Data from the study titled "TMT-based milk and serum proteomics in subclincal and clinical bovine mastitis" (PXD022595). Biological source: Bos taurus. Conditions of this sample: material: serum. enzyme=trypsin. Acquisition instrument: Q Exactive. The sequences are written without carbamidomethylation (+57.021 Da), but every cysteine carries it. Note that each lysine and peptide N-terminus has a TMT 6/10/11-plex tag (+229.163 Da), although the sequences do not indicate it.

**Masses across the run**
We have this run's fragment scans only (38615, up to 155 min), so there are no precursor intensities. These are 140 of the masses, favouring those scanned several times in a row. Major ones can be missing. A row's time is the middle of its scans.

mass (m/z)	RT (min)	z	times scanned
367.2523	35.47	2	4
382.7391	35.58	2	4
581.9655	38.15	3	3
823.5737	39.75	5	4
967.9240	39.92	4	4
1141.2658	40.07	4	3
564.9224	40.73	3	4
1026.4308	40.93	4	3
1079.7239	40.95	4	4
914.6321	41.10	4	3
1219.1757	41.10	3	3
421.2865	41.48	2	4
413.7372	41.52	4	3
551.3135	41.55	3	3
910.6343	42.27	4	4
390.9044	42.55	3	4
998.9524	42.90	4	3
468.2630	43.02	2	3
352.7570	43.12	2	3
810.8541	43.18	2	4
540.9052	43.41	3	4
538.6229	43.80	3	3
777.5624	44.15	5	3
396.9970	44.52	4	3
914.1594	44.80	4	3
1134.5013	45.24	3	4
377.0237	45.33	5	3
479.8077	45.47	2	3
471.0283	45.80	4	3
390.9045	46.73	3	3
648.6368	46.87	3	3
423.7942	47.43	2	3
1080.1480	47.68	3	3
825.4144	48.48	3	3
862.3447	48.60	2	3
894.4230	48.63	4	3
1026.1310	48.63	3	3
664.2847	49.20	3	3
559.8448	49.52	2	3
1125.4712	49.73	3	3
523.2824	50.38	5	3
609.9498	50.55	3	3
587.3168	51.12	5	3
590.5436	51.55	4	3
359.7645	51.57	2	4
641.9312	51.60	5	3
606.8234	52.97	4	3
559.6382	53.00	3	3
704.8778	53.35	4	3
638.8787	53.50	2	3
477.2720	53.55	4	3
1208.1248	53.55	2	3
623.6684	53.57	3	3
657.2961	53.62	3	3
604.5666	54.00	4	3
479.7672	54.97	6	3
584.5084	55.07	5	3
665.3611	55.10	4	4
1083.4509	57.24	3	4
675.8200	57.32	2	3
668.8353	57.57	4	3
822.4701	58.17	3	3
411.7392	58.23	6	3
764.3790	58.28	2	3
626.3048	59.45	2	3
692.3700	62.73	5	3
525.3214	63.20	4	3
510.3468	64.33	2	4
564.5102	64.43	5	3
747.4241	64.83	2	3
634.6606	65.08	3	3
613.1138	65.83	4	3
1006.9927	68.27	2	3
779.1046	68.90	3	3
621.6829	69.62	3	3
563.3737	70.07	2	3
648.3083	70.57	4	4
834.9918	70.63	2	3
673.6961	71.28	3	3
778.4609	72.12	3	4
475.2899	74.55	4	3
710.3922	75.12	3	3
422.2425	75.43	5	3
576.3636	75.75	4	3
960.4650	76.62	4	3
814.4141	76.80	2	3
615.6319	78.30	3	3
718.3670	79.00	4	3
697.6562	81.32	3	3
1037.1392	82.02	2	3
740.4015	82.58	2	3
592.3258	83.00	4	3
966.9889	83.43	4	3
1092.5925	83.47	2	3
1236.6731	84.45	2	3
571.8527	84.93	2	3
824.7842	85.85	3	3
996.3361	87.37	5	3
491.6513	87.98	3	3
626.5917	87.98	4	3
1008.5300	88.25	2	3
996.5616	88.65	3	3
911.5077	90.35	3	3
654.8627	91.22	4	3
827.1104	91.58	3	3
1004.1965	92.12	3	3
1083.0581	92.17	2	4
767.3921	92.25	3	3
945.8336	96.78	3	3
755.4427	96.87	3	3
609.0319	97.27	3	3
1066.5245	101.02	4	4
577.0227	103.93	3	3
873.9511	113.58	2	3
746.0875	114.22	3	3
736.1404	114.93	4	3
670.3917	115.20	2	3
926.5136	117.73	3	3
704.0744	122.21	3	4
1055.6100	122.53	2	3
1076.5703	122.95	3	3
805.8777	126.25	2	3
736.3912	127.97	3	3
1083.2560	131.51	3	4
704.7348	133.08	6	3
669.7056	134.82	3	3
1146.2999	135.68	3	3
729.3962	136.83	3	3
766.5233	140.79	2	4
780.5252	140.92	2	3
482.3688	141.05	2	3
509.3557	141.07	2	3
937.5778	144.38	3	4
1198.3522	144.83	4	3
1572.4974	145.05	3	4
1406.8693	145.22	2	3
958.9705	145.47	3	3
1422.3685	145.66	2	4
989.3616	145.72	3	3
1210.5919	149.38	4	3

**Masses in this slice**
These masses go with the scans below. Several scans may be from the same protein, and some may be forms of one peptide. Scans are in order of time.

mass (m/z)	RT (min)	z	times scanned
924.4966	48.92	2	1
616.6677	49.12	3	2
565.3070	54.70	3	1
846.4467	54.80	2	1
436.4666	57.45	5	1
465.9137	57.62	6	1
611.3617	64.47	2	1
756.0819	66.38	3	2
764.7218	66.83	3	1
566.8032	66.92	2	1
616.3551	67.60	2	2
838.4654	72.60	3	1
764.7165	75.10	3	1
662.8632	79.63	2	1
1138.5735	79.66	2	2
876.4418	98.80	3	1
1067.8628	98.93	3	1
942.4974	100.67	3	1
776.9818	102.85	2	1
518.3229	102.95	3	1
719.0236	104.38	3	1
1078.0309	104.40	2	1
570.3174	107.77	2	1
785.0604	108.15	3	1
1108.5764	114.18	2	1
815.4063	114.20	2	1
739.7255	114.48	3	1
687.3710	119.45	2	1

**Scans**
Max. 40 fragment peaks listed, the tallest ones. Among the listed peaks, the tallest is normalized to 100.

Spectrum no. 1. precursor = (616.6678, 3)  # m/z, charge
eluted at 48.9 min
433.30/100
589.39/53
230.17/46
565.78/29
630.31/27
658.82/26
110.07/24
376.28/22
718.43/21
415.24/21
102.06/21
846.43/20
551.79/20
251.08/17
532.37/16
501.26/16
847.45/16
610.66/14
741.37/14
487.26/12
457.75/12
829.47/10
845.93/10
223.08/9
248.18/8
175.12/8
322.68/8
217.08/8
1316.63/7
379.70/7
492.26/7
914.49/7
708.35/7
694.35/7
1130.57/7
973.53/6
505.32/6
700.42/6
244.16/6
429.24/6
What each peak is: 102.06 is imm E, 217.08 is internal-SE, 230.17 is intact tag, 322.68 is b3^2, 376.28 is y1, 379.70 is b5^2, 415.24 is y6-18^2, 429.24 is b6^2, 433.30 is y2, 457.75 is b7^2, 487.26 is y8-18^2, 492.26 is b8-18^2, 501.26 is b8^2, 532.37 is y3, 565.78 is b9^2, 589.39 is y4, 610.66 is p-18^3, 630.31 is b10^2, 658.82 is b11^2, 700.42 is y5-18, 708.35 is b12^2, 718.43 is y5, 741.37 is b5-17, 914.49 is b7, 1130.57 is b9, 1316.63 is b11
Peptide matches:
1. REEGGVGSEEGVGK, 0.99

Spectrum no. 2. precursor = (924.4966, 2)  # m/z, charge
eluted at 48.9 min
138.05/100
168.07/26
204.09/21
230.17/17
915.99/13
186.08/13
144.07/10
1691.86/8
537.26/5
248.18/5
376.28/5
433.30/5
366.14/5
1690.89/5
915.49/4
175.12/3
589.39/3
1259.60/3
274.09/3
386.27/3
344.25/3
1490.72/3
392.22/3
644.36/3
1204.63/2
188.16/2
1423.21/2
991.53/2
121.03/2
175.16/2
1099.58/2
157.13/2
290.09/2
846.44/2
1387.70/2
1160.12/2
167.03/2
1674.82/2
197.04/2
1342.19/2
Same neutral mass as scan 1, in a different charge state and at about the same time. Recurring here: scan 1's y1, y2 and y4.
What each peak is: 230.17 is intact tag, 376.28 is y1, 386.27 is b1, 433.30 is y2, 589.39 is y4, 644.36 is b3, 915.49 is p-18^2, 915.99 is p-17^2, 991.53 is y8, 1204.63 is y11, 1259.60 is b10
Peptide matches:
1. REEGGVGSEEGVGK, 0.90

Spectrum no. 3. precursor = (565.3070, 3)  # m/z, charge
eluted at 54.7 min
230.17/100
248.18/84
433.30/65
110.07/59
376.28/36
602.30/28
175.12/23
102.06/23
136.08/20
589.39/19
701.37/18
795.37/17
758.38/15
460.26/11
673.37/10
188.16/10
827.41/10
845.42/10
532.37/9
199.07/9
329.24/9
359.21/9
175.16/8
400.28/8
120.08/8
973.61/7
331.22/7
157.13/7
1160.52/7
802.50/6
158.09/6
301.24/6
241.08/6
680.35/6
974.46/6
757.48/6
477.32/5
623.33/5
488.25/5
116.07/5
What each peak is: 102.06 is imm E, 230.17 is intact tag, 331.22 is a1, 359.21 is b1, 376.28 is y1, 433.30 is y2, 460.26 is a2, 488.25 is b2, 532.37 is y3, 589.39 is y4, 602.30 is b4, 673.37 is a5, 701.37 is b5, 758.38 is b6, 827.41 is b7-18, 845.42 is b7, 974.46 is b8, 1160.52 is b10
Peptide matches:
1. EEGGVGSEEGVGK at M+2, 0.90

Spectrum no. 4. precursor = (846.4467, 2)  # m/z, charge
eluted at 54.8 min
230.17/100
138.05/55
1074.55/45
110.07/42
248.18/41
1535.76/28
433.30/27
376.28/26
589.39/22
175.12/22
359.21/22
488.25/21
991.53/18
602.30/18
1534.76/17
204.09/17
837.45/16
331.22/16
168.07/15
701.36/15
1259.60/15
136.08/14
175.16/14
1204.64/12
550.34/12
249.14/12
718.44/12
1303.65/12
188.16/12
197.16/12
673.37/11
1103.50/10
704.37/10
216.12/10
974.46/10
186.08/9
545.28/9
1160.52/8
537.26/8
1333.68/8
Against scan 2, the neutral mass is about 156.10 Da lighter. Shared peaks include scan 2's y1, y2, y4, y8 and y11. Shifted by that mass: that scan's b3 to 488.25 (b2 here), b10 to 1103.50 (b9 here).
What each peak is: 230.17 is intact tag, 331.22 is a1, 359.21 is b1, 376.28 is y1, 433.30 is y2, 488.25 is b2, 545.28 is b3, 589.39 is y4, 602.30 is b4, 701.36 is b5, 718.44 is y5, 837.45 is p-18^2, 974.46 is b8, 991.53 is y8, 1103.50 is b9, 1160.52 is b10, 1204.64 is y11, 1259.60 is b11, 1333.68 is y12
Peptide matches:
1. EEGGVGSEEGVGK, 0.99

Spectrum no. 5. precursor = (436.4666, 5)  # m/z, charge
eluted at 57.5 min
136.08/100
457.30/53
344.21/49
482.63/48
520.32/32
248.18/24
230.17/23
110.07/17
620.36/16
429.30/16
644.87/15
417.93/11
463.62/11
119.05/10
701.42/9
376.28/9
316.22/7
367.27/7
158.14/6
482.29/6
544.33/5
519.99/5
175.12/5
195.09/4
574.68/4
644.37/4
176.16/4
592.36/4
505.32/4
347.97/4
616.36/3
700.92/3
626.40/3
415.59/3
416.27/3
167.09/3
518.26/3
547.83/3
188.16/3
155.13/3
What each peak is: no assignments
Peptide matches: no peptide assigned

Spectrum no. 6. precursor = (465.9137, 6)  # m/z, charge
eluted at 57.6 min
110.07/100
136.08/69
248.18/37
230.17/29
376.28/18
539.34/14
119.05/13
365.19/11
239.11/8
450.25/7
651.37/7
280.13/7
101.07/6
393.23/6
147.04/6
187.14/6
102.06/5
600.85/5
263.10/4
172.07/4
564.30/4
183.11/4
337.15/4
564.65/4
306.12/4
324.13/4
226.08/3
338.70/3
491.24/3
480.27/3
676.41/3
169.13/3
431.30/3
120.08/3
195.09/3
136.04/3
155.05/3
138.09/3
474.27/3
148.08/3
What each peak is: 101.07 is imm Q, 102.06 is imm E, 110.07 is imm H, 136.08 is imm Y, 172.07 is internal-GN, 230.17 is intact tag, 239.11 is internal-HT, 306.12 is internal-GEH-18, 324.13 is internal-GEH, 338.70 is y3^2, 376.28 is y1, 393.23 is b1, 450.25 is b2, 539.34 is y2, 564.30 is b3
Peptide matches:
1. YGNQVGEHTLGPVHTHSAHYK, 0.90

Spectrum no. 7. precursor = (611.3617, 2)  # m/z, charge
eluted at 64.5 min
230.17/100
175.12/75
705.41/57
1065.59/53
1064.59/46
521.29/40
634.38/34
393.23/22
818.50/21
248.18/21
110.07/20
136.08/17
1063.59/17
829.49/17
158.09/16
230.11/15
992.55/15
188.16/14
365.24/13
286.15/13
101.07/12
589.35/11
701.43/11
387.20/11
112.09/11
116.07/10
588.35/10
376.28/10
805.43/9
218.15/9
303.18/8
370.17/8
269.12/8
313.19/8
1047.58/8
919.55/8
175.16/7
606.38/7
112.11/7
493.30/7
What each peak is: 101.07 is imm Q, 112.09 is imm R-17, 136.08 is imm Y, 158.09 is y1-17, 175.12 is y1, 230.11 is internal-TQ, 230.17 is intact tag, 286.15 is y2-17, 303.18 is y2, 313.19 is internal-QLA, 365.24 is a1, 387.20 is y3-17, 393.23 is b1, 493.30 is a2, 521.29 is b2, 588.35 is y5, 606.38 is a3, 634.38 is b3, 701.43 is y6, 705.41 is b4, 818.50 is b5, 829.49 is y7, 919.55 is b6
Peptide matches:
1. YQLAITQR, 0.99

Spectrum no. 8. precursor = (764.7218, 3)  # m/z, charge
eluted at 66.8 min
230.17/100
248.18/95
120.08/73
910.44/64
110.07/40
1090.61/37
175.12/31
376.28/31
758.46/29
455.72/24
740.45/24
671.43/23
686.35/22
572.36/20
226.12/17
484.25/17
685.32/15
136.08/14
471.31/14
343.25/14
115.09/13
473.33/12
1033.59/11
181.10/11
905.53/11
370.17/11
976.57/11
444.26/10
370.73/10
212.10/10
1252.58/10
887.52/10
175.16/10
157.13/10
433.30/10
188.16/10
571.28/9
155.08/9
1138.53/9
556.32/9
What each peak is: 120.08 is imm F, 175.12 is y1, 212.10 is internal-GGP, 230.17 is intact tag, 343.25 is b1, 471.31 is b2, 572.36 is b3, 671.43 is b4, 740.45 is b5-18, 758.46 is b5, 887.52 is b6-18, 905.53 is b6, 976.57 is b7, 1033.59 is b8, 1090.61 is b9, 1138.53 is y10-64, 1252.58 is y12-64
Peptide matches:
1. IQTVSFAGGPM(+15.99)PQNSPMER, 0.50
2. IQTVSFAGGPMPQNSPM(+15.99)ER, 0.40
Same sequence; the site is what is uncertain.

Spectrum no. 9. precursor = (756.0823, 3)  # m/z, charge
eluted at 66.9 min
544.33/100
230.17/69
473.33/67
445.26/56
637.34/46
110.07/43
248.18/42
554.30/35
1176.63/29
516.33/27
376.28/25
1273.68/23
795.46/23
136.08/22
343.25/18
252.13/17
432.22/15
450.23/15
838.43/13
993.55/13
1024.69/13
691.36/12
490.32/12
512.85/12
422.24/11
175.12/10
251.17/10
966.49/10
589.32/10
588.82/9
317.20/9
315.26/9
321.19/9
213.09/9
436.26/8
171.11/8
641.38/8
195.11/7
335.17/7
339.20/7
What each peak is: 110.07 is imm H, 175.12 is y1, 195.11 is internal-PP, 230.17 is intact tag, 252.13 is internal-PPG, 317.20 is b1, 339.20 is internal-PLQ, 422.24 is internal-QVPP, 436.26 is internal-PPLQ, 445.26 is b2, 450.23 is internal-PPGPT, 516.33 is a3, 544.33 is b3, 554.30 is y5, 588.82 is y10^2, 589.32 is y10^2 iso1, 637.34 is y11^2, 641.38 is b4, 691.36 is y6, 795.46 is b6, 838.43 is y7, 966.49 is y8, 993.55 is b8, 1176.63 is y10, 1273.68 is y11
Peptide matches:
1. SQVPPGPTPPLQFHPQGPR, 0.99

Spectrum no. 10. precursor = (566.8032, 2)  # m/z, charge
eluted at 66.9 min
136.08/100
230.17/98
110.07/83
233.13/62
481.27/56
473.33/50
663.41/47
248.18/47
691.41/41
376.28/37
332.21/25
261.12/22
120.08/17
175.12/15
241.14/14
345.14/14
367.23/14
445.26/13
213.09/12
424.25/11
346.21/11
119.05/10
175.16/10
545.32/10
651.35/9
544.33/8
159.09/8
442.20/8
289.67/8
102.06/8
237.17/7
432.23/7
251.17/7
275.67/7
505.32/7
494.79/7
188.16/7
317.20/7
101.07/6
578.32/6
What each peak is: 110.07 is imm H, 136.08 is imm Y, 230.17 is intact tag, 289.67 is b4^2, 345.14 is y2, 346.21 is b5^2, 367.23 is b1, 424.25 is b2, 442.20 is y3, 481.27 is b3, 578.32 is b4, 663.41 is a5, 691.41 is b5
Peptide matches:
1. HGGPLPYY, 0.98

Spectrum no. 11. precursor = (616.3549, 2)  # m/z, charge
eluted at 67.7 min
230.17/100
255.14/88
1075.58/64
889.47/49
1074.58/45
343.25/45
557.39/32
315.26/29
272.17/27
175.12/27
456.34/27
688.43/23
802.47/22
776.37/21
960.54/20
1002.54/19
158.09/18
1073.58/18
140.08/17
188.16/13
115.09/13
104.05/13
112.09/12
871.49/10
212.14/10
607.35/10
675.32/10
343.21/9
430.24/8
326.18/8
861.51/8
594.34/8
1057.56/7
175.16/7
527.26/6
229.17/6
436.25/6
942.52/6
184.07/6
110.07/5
What each peak is: 104.05 is imm M, 112.09 is imm R-17, 158.09 is y1-17, 175.12 is y1, 230.17 is intact tag, 255.14 is y2-17, 272.17 is y2, 315.26 is a1, 326.18 is y3-17, 343.21 is y3, 343.25 is b1, 430.24 is y4, 456.34 is b2, 527.26 is y5-17, 557.39 is b3, 607.35 is p-18^2, 675.32 is y6, 688.43 is b4, 776.37 is y7, 802.47 is b5, 871.49 is b6-18, 942.52 is b7-18, 960.54 is b7
Peptide matches:
1. LLTMNSAPR, 0.99

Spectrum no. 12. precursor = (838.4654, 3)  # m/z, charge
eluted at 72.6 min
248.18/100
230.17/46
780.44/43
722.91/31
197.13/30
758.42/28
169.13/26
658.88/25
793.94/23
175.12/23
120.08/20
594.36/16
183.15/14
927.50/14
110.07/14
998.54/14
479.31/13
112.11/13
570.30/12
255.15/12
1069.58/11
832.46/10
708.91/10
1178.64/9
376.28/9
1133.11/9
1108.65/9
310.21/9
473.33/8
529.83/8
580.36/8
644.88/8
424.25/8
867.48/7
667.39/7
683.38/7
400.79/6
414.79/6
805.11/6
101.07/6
What each peak is: 101.07 is imm Q, 120.08 is imm F, 175.12 is y1, 230.17 is intact tag, 255.15 is y2-17, 414.79 is b3^2, 479.31 is b4^2, 529.83 is b5^2, 570.30 is y6, 594.36 is b6^2, 658.88 is b7^2, 683.38 is y7, 722.91 is b8^2, 758.42 is b9^2, 780.44 is y8, 793.94 is b10^2, 832.46 is p-18^3, 867.48 is b11^2, 927.50 is y9, 998.54 is y10, 1069.58 is y11
Peptide matches:
1. KQLETEEQAAFPLGGPSPR, 0.99

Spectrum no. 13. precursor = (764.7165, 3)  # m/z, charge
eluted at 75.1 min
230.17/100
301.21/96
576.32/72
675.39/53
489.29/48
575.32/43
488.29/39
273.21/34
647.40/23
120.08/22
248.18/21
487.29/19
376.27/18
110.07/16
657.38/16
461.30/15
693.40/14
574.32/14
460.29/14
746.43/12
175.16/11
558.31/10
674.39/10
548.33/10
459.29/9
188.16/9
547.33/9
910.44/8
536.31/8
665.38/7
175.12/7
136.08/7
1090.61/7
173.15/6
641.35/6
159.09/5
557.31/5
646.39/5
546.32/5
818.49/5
What each peak is: 120.08 is imm F, 175.12 is y1, 230.17 is intact tag, 1090.61 is b9
Peptide matches:
1. IQTVSFAGGPM(+15.99)PQNSPMER, 0.30
2. IQTVSFAGGPMPQNSPM(+15.99)ER, 0.30
3. something else, 0.40
Same sequence; the site is what is uncertain.

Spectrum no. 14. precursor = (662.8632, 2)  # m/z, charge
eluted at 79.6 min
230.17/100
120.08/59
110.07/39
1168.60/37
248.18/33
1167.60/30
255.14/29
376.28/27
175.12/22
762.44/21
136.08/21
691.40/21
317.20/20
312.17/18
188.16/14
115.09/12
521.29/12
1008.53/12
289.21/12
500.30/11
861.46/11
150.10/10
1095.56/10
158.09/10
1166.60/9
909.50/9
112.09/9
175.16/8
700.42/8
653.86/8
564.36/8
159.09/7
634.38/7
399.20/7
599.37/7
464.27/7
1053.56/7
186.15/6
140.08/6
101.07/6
What each peak is: 112.09 is imm R-17, 120.08 is imm F, 158.09 is y1-17, 175.12 is y1, 230.17 is intact tag, 255.14 is y2-17, 289.21 is a1, 312.17 is y3-17, 317.20 is b1, 399.20 is y4-17, 464.27 is b2, 521.29 is b3, 634.38 is b4, 653.86 is p-18^2, 691.40 is b5, 762.44 is b6, 861.46 is y9, 909.50 is b7, 1008.53 is y10, 1053.56 is b9
Peptide matches:
1. SFGLGAFSGPR, 0.99

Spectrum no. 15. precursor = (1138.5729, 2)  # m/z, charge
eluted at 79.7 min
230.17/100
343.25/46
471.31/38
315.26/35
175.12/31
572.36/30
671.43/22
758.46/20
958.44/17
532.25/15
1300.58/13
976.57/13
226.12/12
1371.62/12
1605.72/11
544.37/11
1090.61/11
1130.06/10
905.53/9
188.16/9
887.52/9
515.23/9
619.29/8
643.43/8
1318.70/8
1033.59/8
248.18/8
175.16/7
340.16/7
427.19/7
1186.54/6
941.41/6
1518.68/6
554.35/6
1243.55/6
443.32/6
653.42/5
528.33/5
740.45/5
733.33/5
What each peak is: 175.12 is y1, 226.12 is internal-PQ, 230.17 is intact tag, 315.26 is a1, 340.16 is internal-PQN, 343.25 is b1, 427.19 is internal-PQNS, 443.32 is a2, 471.31 is b2, 515.23 is y4-17, 532.25 is y4, 544.37 is a3, 554.35 is b3-18, 572.36 is b3, 619.29 is y5, 643.43 is a4, 653.42 is b4-18, 671.43 is b4, 733.33 is y6, 740.45 is b5-18, 758.46 is b5, 887.52 is b6-18, 905.53 is b6, 941.41 is y8-17, 958.44 is y8, 976.57 is b7, 1033.59 is b8, 1090.61 is b9, 1130.06 is p-17^2, 1186.54 is y10, 1243.55 is y11, 1300.58 is y12, 1318.70 is b11, 1371.62 is y13, 1518.68 is y14, 1605.72 is y15
Peptide matches:
1. IQTVSFAGGPMPQNSPMER, 0.99

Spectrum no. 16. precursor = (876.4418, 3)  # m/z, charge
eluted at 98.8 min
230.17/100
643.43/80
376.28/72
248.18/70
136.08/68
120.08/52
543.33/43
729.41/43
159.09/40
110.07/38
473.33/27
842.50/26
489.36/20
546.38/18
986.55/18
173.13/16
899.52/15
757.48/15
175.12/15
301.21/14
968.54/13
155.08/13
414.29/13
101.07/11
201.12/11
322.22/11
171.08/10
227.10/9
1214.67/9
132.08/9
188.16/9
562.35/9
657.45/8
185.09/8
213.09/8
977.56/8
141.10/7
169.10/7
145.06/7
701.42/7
What each peak is: 136.08 is imm Y, 159.09 is imm W, 175.12 is y1, 230.17 is intact tag, 301.21 is b1, 414.29 is b2, 543.33 is b3, 701.42 is a4, 729.41 is b4, 842.50 is b5, 899.52 is b6, 968.54 is b7-18, 986.55 is b7
Peptide matches:
1. ALEWLGSVDTSGSTGYNPGLESR at M+2, 0.90

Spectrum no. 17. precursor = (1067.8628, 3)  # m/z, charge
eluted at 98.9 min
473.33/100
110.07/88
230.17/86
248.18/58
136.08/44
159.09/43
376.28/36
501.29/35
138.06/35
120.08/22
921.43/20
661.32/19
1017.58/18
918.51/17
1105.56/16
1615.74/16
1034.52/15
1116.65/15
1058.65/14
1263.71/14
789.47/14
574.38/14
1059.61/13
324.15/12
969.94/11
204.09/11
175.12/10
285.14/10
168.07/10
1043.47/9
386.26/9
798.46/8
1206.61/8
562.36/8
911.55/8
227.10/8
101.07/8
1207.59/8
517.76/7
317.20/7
What each peak is: 101.07 is imm Q, 110.07 is imm H, 120.08 is imm F, 136.08 is imm Y, 159.09 is imm W, 230.17 is intact tag, 285.14 is internal-HF, 324.15 is internal-WH, 376.28 is y1, 386.26 is b2, 473.33 is y2, 501.29 is b3, 574.38 is y3, 661.32 is b4, 789.47 is y5, 918.51 is y6, 921.43 is b6, 969.94 is b14^2, 1017.58 is y7, 1034.52 is b7, 1043.47 is b15^2, 1105.56 is b8, 1116.65 is y8, 1206.61 is b9, 1263.71 is y9, 1615.74 is b12
Peptide matches:
1. GVDCPYLATYMDWHFVVESQTPK, 0.99

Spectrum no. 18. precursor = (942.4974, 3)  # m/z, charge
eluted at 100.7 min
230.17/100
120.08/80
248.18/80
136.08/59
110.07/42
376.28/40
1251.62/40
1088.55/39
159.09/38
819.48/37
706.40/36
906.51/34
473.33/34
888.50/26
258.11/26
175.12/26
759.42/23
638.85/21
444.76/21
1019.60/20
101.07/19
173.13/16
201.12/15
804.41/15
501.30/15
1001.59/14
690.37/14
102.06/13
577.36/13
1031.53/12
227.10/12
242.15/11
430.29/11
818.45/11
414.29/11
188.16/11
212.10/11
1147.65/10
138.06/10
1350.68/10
What each peak is: 101.07 is imm Q, 102.06 is imm E, 136.08 is imm Y, 175.12 is y1, 230.17 is intact tag, 258.11 is internal-EAG, 414.29 is b2, 577.36 is b3, 706.40 is b4, 759.42 is y7, 819.48 is b5, 888.50 is b6-18, 906.51 is b6, 1001.59 is b7-18, 1019.60 is b7, 1031.53 is y10, 1088.55 is y11, 1147.65 is b8, 1251.62 is y12, 1350.68 is y13
Peptide matches:
1. LAYEISLQEAGAVYGGNTPAAMLTR, 0.99

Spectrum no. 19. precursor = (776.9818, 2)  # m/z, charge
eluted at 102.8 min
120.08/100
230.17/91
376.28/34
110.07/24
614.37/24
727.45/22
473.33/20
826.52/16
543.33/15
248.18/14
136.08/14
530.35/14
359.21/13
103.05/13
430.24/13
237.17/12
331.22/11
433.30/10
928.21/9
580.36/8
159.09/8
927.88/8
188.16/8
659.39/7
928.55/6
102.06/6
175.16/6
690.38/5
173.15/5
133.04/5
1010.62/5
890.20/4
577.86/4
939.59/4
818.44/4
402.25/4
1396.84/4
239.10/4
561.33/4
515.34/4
What each peak is: 102.06 is imm E, 120.08 is imm F, 230.17 is intact tag, 331.22 is a1, 359.21 is b1, 376.28 is y1, 402.25 is a2, 433.30 is y2, 515.34 is a3, 543.33 is b3, 580.36 is y3, 614.37 is b4, 727.45 is b5, 826.52 is b6, 939.59 is y6, 1010.62 is y7
Peptide matches:
1. EALAIVFFGK, 0.99

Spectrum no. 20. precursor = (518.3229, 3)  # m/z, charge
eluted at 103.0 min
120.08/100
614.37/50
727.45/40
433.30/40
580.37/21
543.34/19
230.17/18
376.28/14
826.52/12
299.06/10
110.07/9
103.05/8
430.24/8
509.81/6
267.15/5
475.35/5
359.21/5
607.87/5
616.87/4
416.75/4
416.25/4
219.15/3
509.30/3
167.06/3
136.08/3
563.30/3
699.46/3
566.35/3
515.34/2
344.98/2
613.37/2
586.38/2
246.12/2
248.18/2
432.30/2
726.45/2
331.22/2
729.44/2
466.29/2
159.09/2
Same neutral mass as scan 19, at another charge and at about the same time. The peaks in common include that scan's b1, b3, b4, b5, b6, y1, y2 and y3.
What each peak is: 120.08 is imm F, 230.17 is intact tag, 331.22 is a1, 359.21 is b1, 376.28 is y1, 433.30 is y2, 515.34 is a3, 543.34 is b3, 580.37 is y3, 586.38 is a4, 614.37 is b4, 699.46 is a5, 727.45 is b5, 826.52 is b6
Peptide matches:
1. EALAIVFFGK, 0.99

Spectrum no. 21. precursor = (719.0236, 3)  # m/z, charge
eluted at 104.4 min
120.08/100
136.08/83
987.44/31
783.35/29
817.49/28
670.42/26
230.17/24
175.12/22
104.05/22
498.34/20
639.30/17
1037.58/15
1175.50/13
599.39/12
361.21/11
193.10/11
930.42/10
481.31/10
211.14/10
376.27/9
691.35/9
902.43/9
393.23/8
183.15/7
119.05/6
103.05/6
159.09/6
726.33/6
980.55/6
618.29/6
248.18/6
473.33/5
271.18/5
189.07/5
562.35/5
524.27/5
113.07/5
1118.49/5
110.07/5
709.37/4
What each peak is: 104.05 is imm M, 120.08 is imm F, 136.08 is imm Y, 175.12 is y1, 183.15 is internal-PL-28, 189.07 is internal-GM, 211.14 is internal-PL, 230.17 is intact tag, 271.18 is y2-17, 393.23 is b1, 481.31 is y4-17, 498.34 is y4, 524.27 is b2, 599.39 is y5, 639.30 is b3, 670.42 is y6, 726.33 is b4, 783.35 is b5, 817.49 is y7, 902.43 is a6, 930.42 is b6, 980.55 is y8, 987.44 is b7, 1037.58 is y9, 1118.49 is b8, 1175.50 is b9
Peptide matches:
1. YMDSGFGMGYFATPLIR, 0.99

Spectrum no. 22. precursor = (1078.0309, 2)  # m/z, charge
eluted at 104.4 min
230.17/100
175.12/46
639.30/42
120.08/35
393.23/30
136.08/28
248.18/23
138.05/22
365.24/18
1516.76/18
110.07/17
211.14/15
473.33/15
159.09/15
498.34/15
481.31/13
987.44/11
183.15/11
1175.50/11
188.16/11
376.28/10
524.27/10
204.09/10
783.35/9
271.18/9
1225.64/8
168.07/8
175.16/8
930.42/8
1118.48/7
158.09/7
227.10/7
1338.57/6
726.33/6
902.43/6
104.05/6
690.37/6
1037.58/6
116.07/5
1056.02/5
The same neutral mass as scan 21, in a different charge state and at about the same time. Recurring here: that scan's b5, b6, b7, b8, b9, y1, y4 and y9.
What each peak is: 104.05 is imm M, 120.08 is imm F, 136.08 is imm Y, 158.09 is y1-17, 175.12 is y1, 183.15 is internal-PL-28, 211.14 is internal-PL, 230.17 is intact tag, 271.18 is y2-17, 365.24 is a1, 393.23 is b1, 481.31 is y4-17, 498.34 is y4, 524.27 is b2, 639.30 is b3, 726.33 is b4, 783.35 is b5, 902.43 is a6, 930.42 is b6, 987.44 is b7, 1037.58 is y9, 1118.48 is b8, 1175.50 is b9, 1225.64 is y11, 1338.57 is b10, 1516.76 is y14
Peptide matches:
1. YMDSGFGMGYFATPLIR, 0.99

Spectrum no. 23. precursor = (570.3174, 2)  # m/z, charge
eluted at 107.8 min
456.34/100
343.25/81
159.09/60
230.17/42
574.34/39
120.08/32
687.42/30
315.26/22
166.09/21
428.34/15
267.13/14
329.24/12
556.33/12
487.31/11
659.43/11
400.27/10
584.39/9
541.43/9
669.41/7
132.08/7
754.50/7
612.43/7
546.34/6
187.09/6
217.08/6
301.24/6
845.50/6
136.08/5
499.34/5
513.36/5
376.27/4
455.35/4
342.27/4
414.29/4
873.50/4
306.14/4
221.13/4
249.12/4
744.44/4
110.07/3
What each peak is: 120.08 is imm F, 159.09 is imm W, 166.09 is y1, 230.17 is intact tag, 249.12 is y2-18, 267.13 is y2, 301.24 is a1, 329.24 is b1, 400.27 is b2, 487.31 is b3, 546.34 is a4, 556.33 is b4-18, 574.34 is b4, 659.43 is a5, 669.41 is b5-18, 687.42 is b5, 873.50 is b6
Peptide matches:
1. VASSLWTF, 0.99

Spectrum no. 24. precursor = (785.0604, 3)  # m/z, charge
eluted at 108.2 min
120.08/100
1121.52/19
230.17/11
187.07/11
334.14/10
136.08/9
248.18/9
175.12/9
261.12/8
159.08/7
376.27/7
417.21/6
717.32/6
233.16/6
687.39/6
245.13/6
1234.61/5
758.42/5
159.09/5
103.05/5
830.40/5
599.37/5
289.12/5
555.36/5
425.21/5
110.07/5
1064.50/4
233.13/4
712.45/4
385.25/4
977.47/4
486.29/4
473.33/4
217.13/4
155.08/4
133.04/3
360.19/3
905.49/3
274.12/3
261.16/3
What each peak is: 120.08 is imm F, 133.04 is imm C(cam), 175.12 is y1, 230.17 is intact tag, 334.14 is internal-DAF, 385.25 is y3, 555.36 is y5, 687.39 is b4, 758.42 is b5, 905.49 is b6
Peptide matches:
1. TLQDAFCVFEENN(+0.98)GLPLR, 0.65
2. TLQDAFCVFEEN(+0.98)NGLPLR, 0.05
3. something else, 0.30
Same sequence; the site is what is uncertain.

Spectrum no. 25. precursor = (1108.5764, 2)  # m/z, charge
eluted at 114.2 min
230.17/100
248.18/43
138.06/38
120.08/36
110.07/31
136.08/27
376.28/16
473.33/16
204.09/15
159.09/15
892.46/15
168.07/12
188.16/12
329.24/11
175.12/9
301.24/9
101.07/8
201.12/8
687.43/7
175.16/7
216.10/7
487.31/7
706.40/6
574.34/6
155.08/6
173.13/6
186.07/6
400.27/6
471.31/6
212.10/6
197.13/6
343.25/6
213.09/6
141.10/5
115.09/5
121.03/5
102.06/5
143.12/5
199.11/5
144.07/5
Against scan 23, this peptide measures about 1076.52 Da heavier. The peaks in common include that scan's b1, b2, b3, b4 and b5.
What each peak is: 120.08 is imm F, 159.09 is imm W, 175.12 is y1, 230.17 is intact tag, 301.24 is a1, 329.24 is b1, 400.27 is b2, 487.31 is b3, 574.34 is b4, 687.43 is b5
Peptide matches:
1. VASSLWTFSFGLGAFSGPR, 0.60
2. something else, 0.40

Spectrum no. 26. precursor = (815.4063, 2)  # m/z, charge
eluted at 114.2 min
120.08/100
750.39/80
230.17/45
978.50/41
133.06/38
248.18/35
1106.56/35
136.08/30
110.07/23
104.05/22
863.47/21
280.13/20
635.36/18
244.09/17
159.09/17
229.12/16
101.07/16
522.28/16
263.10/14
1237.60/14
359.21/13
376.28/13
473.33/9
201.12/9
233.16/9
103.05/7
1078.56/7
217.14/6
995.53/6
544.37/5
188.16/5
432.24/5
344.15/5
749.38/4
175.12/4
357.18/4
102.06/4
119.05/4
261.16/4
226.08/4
What each peak is: 101.07 is imm Q, 102.06 is imm E, 104.05 is imm M, 120.08 is imm F, 133.06 is y1, 136.08 is imm Y, 201.12 is internal-LD-28, 229.12 is internal-LD, 230.17 is intact tag, 233.16 is internal-IF-28, 244.09 is internal-DQ, 261.16 is internal-IF, 263.10 is y2-17, 280.13 is y2, 344.15 is internal-DID, 357.18 is internal-IDQ, 359.21 is b1, 522.28 is b2, 635.36 is b3, 750.39 is b4, 863.47 is b5, 978.50 is b6, 1078.56 is a7, 1106.56 is b7, 1237.60 is b8
Peptide matches:
1. EYLDIDQMIFN, 0.99

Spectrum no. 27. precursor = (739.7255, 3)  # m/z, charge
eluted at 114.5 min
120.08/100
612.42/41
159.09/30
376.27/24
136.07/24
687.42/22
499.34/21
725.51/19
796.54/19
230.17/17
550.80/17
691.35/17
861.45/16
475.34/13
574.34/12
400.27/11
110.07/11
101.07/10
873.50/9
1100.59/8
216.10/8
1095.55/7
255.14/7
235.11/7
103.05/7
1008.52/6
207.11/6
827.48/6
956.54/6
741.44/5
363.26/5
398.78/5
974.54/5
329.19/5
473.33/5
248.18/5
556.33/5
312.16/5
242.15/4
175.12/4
What each peak is: 120.08 is imm F, 159.09 is imm W, 175.12 is y1, 207.11 is internal-FS-28, 230.17 is intact tag, 235.11 is internal-FS, 242.15 is internal-LGA, 255.14 is y2-17, 312.16 is y3-17, 329.19 is y3, 400.27 is b2, 556.33 is b4-18, 574.34 is b4, 687.42 is b5, 691.35 is y7, 861.45 is y9, 873.50 is b6, 956.54 is b7-18, 974.54 is b7, 1008.52 is y10, 1095.55 is y11
Peptide matches:
1. VASSLWTFSFGLGAFSGPR at M+1, 0.99

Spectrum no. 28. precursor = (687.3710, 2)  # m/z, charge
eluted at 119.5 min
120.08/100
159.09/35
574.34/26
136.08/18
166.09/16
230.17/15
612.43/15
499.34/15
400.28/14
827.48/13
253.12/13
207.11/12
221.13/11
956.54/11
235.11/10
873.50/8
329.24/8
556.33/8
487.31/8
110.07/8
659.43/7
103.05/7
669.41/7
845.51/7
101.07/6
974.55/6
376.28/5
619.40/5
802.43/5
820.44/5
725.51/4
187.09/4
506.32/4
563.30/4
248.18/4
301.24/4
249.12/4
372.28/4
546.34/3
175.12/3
Against scan 23, this peptide measures about 234.11 Da heavier. Shared peaks include that scan's b1, b2, b3, b4, b6 and y1.
What each peak is: 120.08 is imm F, 159.09 is imm W, 166.09 is y1, 221.13 is internal-TF-28, 230.17 is intact tag, 235.11 is y2-18, 249.12 is internal-TF, 253.12 is y2, 301.24 is a1, 329.24 is b1, 372.28 is a2, 400.28 is b2, 487.31 is b3, 546.34 is a4, 556.33 is b4-18, 574.34 is b4, 669.41 is b5-18, 845.51 is a6, 873.50 is b6, 956.54 is b7-18, 974.55 is b7
Peptide matches:
1. VASSLWTFSF, 0.99

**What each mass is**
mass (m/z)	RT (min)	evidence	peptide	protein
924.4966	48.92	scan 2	REEGGVGSEEGVGK	Primary amine oxidase, liver isozyme (Q29437)
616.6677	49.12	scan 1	REEGGVGSEEGVGK	Primary amine oxidase, liver isozyme (Q29437)
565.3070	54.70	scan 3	EEGGVGSEEGVGK at M+2	Primary amine oxidase, liver isozyme (Q29437)
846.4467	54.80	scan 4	EEGGVGSEEGVGK	Primary amine oxidase, liver isozyme (Q29437)
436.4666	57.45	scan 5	unassigned	-
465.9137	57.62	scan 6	YGNQVGEHTLGPVHTHSAHYK	Primary amine oxidase, liver isozyme (Q29437)
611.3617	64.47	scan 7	YQLAITQR	Primary amine oxidase, liver isozyme (Q29437)
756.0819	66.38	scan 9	SQVPPGPTPPLQFHPQGPR	Primary amine oxidase, liver isozyme (Q29437)
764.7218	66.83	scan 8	IQTVSFAGGPM(+15.99)PQNSPMER (site uncertain)	Primary amine oxidase, liver isozyme (Q29437)
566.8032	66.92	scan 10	HGGPLPYY	Primary amine oxidase, liver isozyme (Q29437) (or a close relative)
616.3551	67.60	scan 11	LLTMNSAPR	Primary amine oxidase, liver isozyme (Q29437)
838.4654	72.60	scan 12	KQLETEEQAAFPLGGPSPR	a variant or close relative of Primary amine oxidase, liver isozyme (Q29437)
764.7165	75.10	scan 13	IQTVSFAGGPM(+15.99)PQNSPMER (only a guess)	Primary amine oxidase, liver isozyme (Q29437), if the peptide is right
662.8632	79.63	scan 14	SFGLGAFSGPR	Primary amine oxidase, liver isozyme (Q29437) (or a close relative)
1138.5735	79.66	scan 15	IQTVSFAGGPMPQNSPMER	Primary amine oxidase, liver isozyme (Q29437)
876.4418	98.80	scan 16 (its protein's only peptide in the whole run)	ALEWLGSVDTSGSTGYNPGLESR at M+2	Ig heavy chain variable region (A0A6B9SEZ9) (rests on one peptide)
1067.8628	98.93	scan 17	GVDCPYLATYMDWHFVVESQTPK	Primary amine oxidase, liver isozyme (Q29437)
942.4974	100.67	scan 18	LAYEISLQEAGAVYGGNTPAAMLTR	Primary amine oxidase, liver isozyme (Q29437)
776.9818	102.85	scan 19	EALAIVFFGK	a variant or close relative of Primary amine oxidase, liver isozyme (Q29437)
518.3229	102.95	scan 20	EALAIVFFGK	a variant or close relative of Primary amine oxidase, liver isozyme (Q29437)
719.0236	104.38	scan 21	YMDSGFGMGYFATPLIR	Primary amine oxidase, liver isozyme (Q29437)
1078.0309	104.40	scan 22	YMDSGFGMGYFATPLIR	Primary amine oxidase, liver isozyme (Q29437)
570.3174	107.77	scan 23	VASSLWTF	Primary amine oxidase, liver isozyme (Q29437)
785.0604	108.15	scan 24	TLQDAFCVFEENN(+0.98)GLPLR (uncertain)	a variant or close relative of Primary amine oxidase, liver isozyme (Q29437), if the peptide is right
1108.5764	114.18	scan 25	VASSLWTFSFGLGAFSGPR (uncertain)	Primary amine oxidase, liver isozyme (Q29437), if the peptide is right
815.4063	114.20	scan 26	EYLDIDQMIFN	Primary amine oxidase, liver isozyme (Q29437) (or a close relative)
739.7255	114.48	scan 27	VASSLWTFSFGLGAFSGPR at M+1	Primary amine oxidase, liver isozyme (Q29437)
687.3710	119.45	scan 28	VASSLWTFSF	Primary amine oxidase, liver isozyme (Q29437)

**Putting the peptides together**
- Scans 1, 2, 3, 4, 6, 7, 8, 9, 10, 11, 12, 14, 15, 17, 18, 19, 20, 21, 22, 23, 26, 27 and 28: 18 peptides of Primary amine oxidase, liver isozyme (Q29437) or of its close relatives. Scans 13, 24 and 25 may belong here too.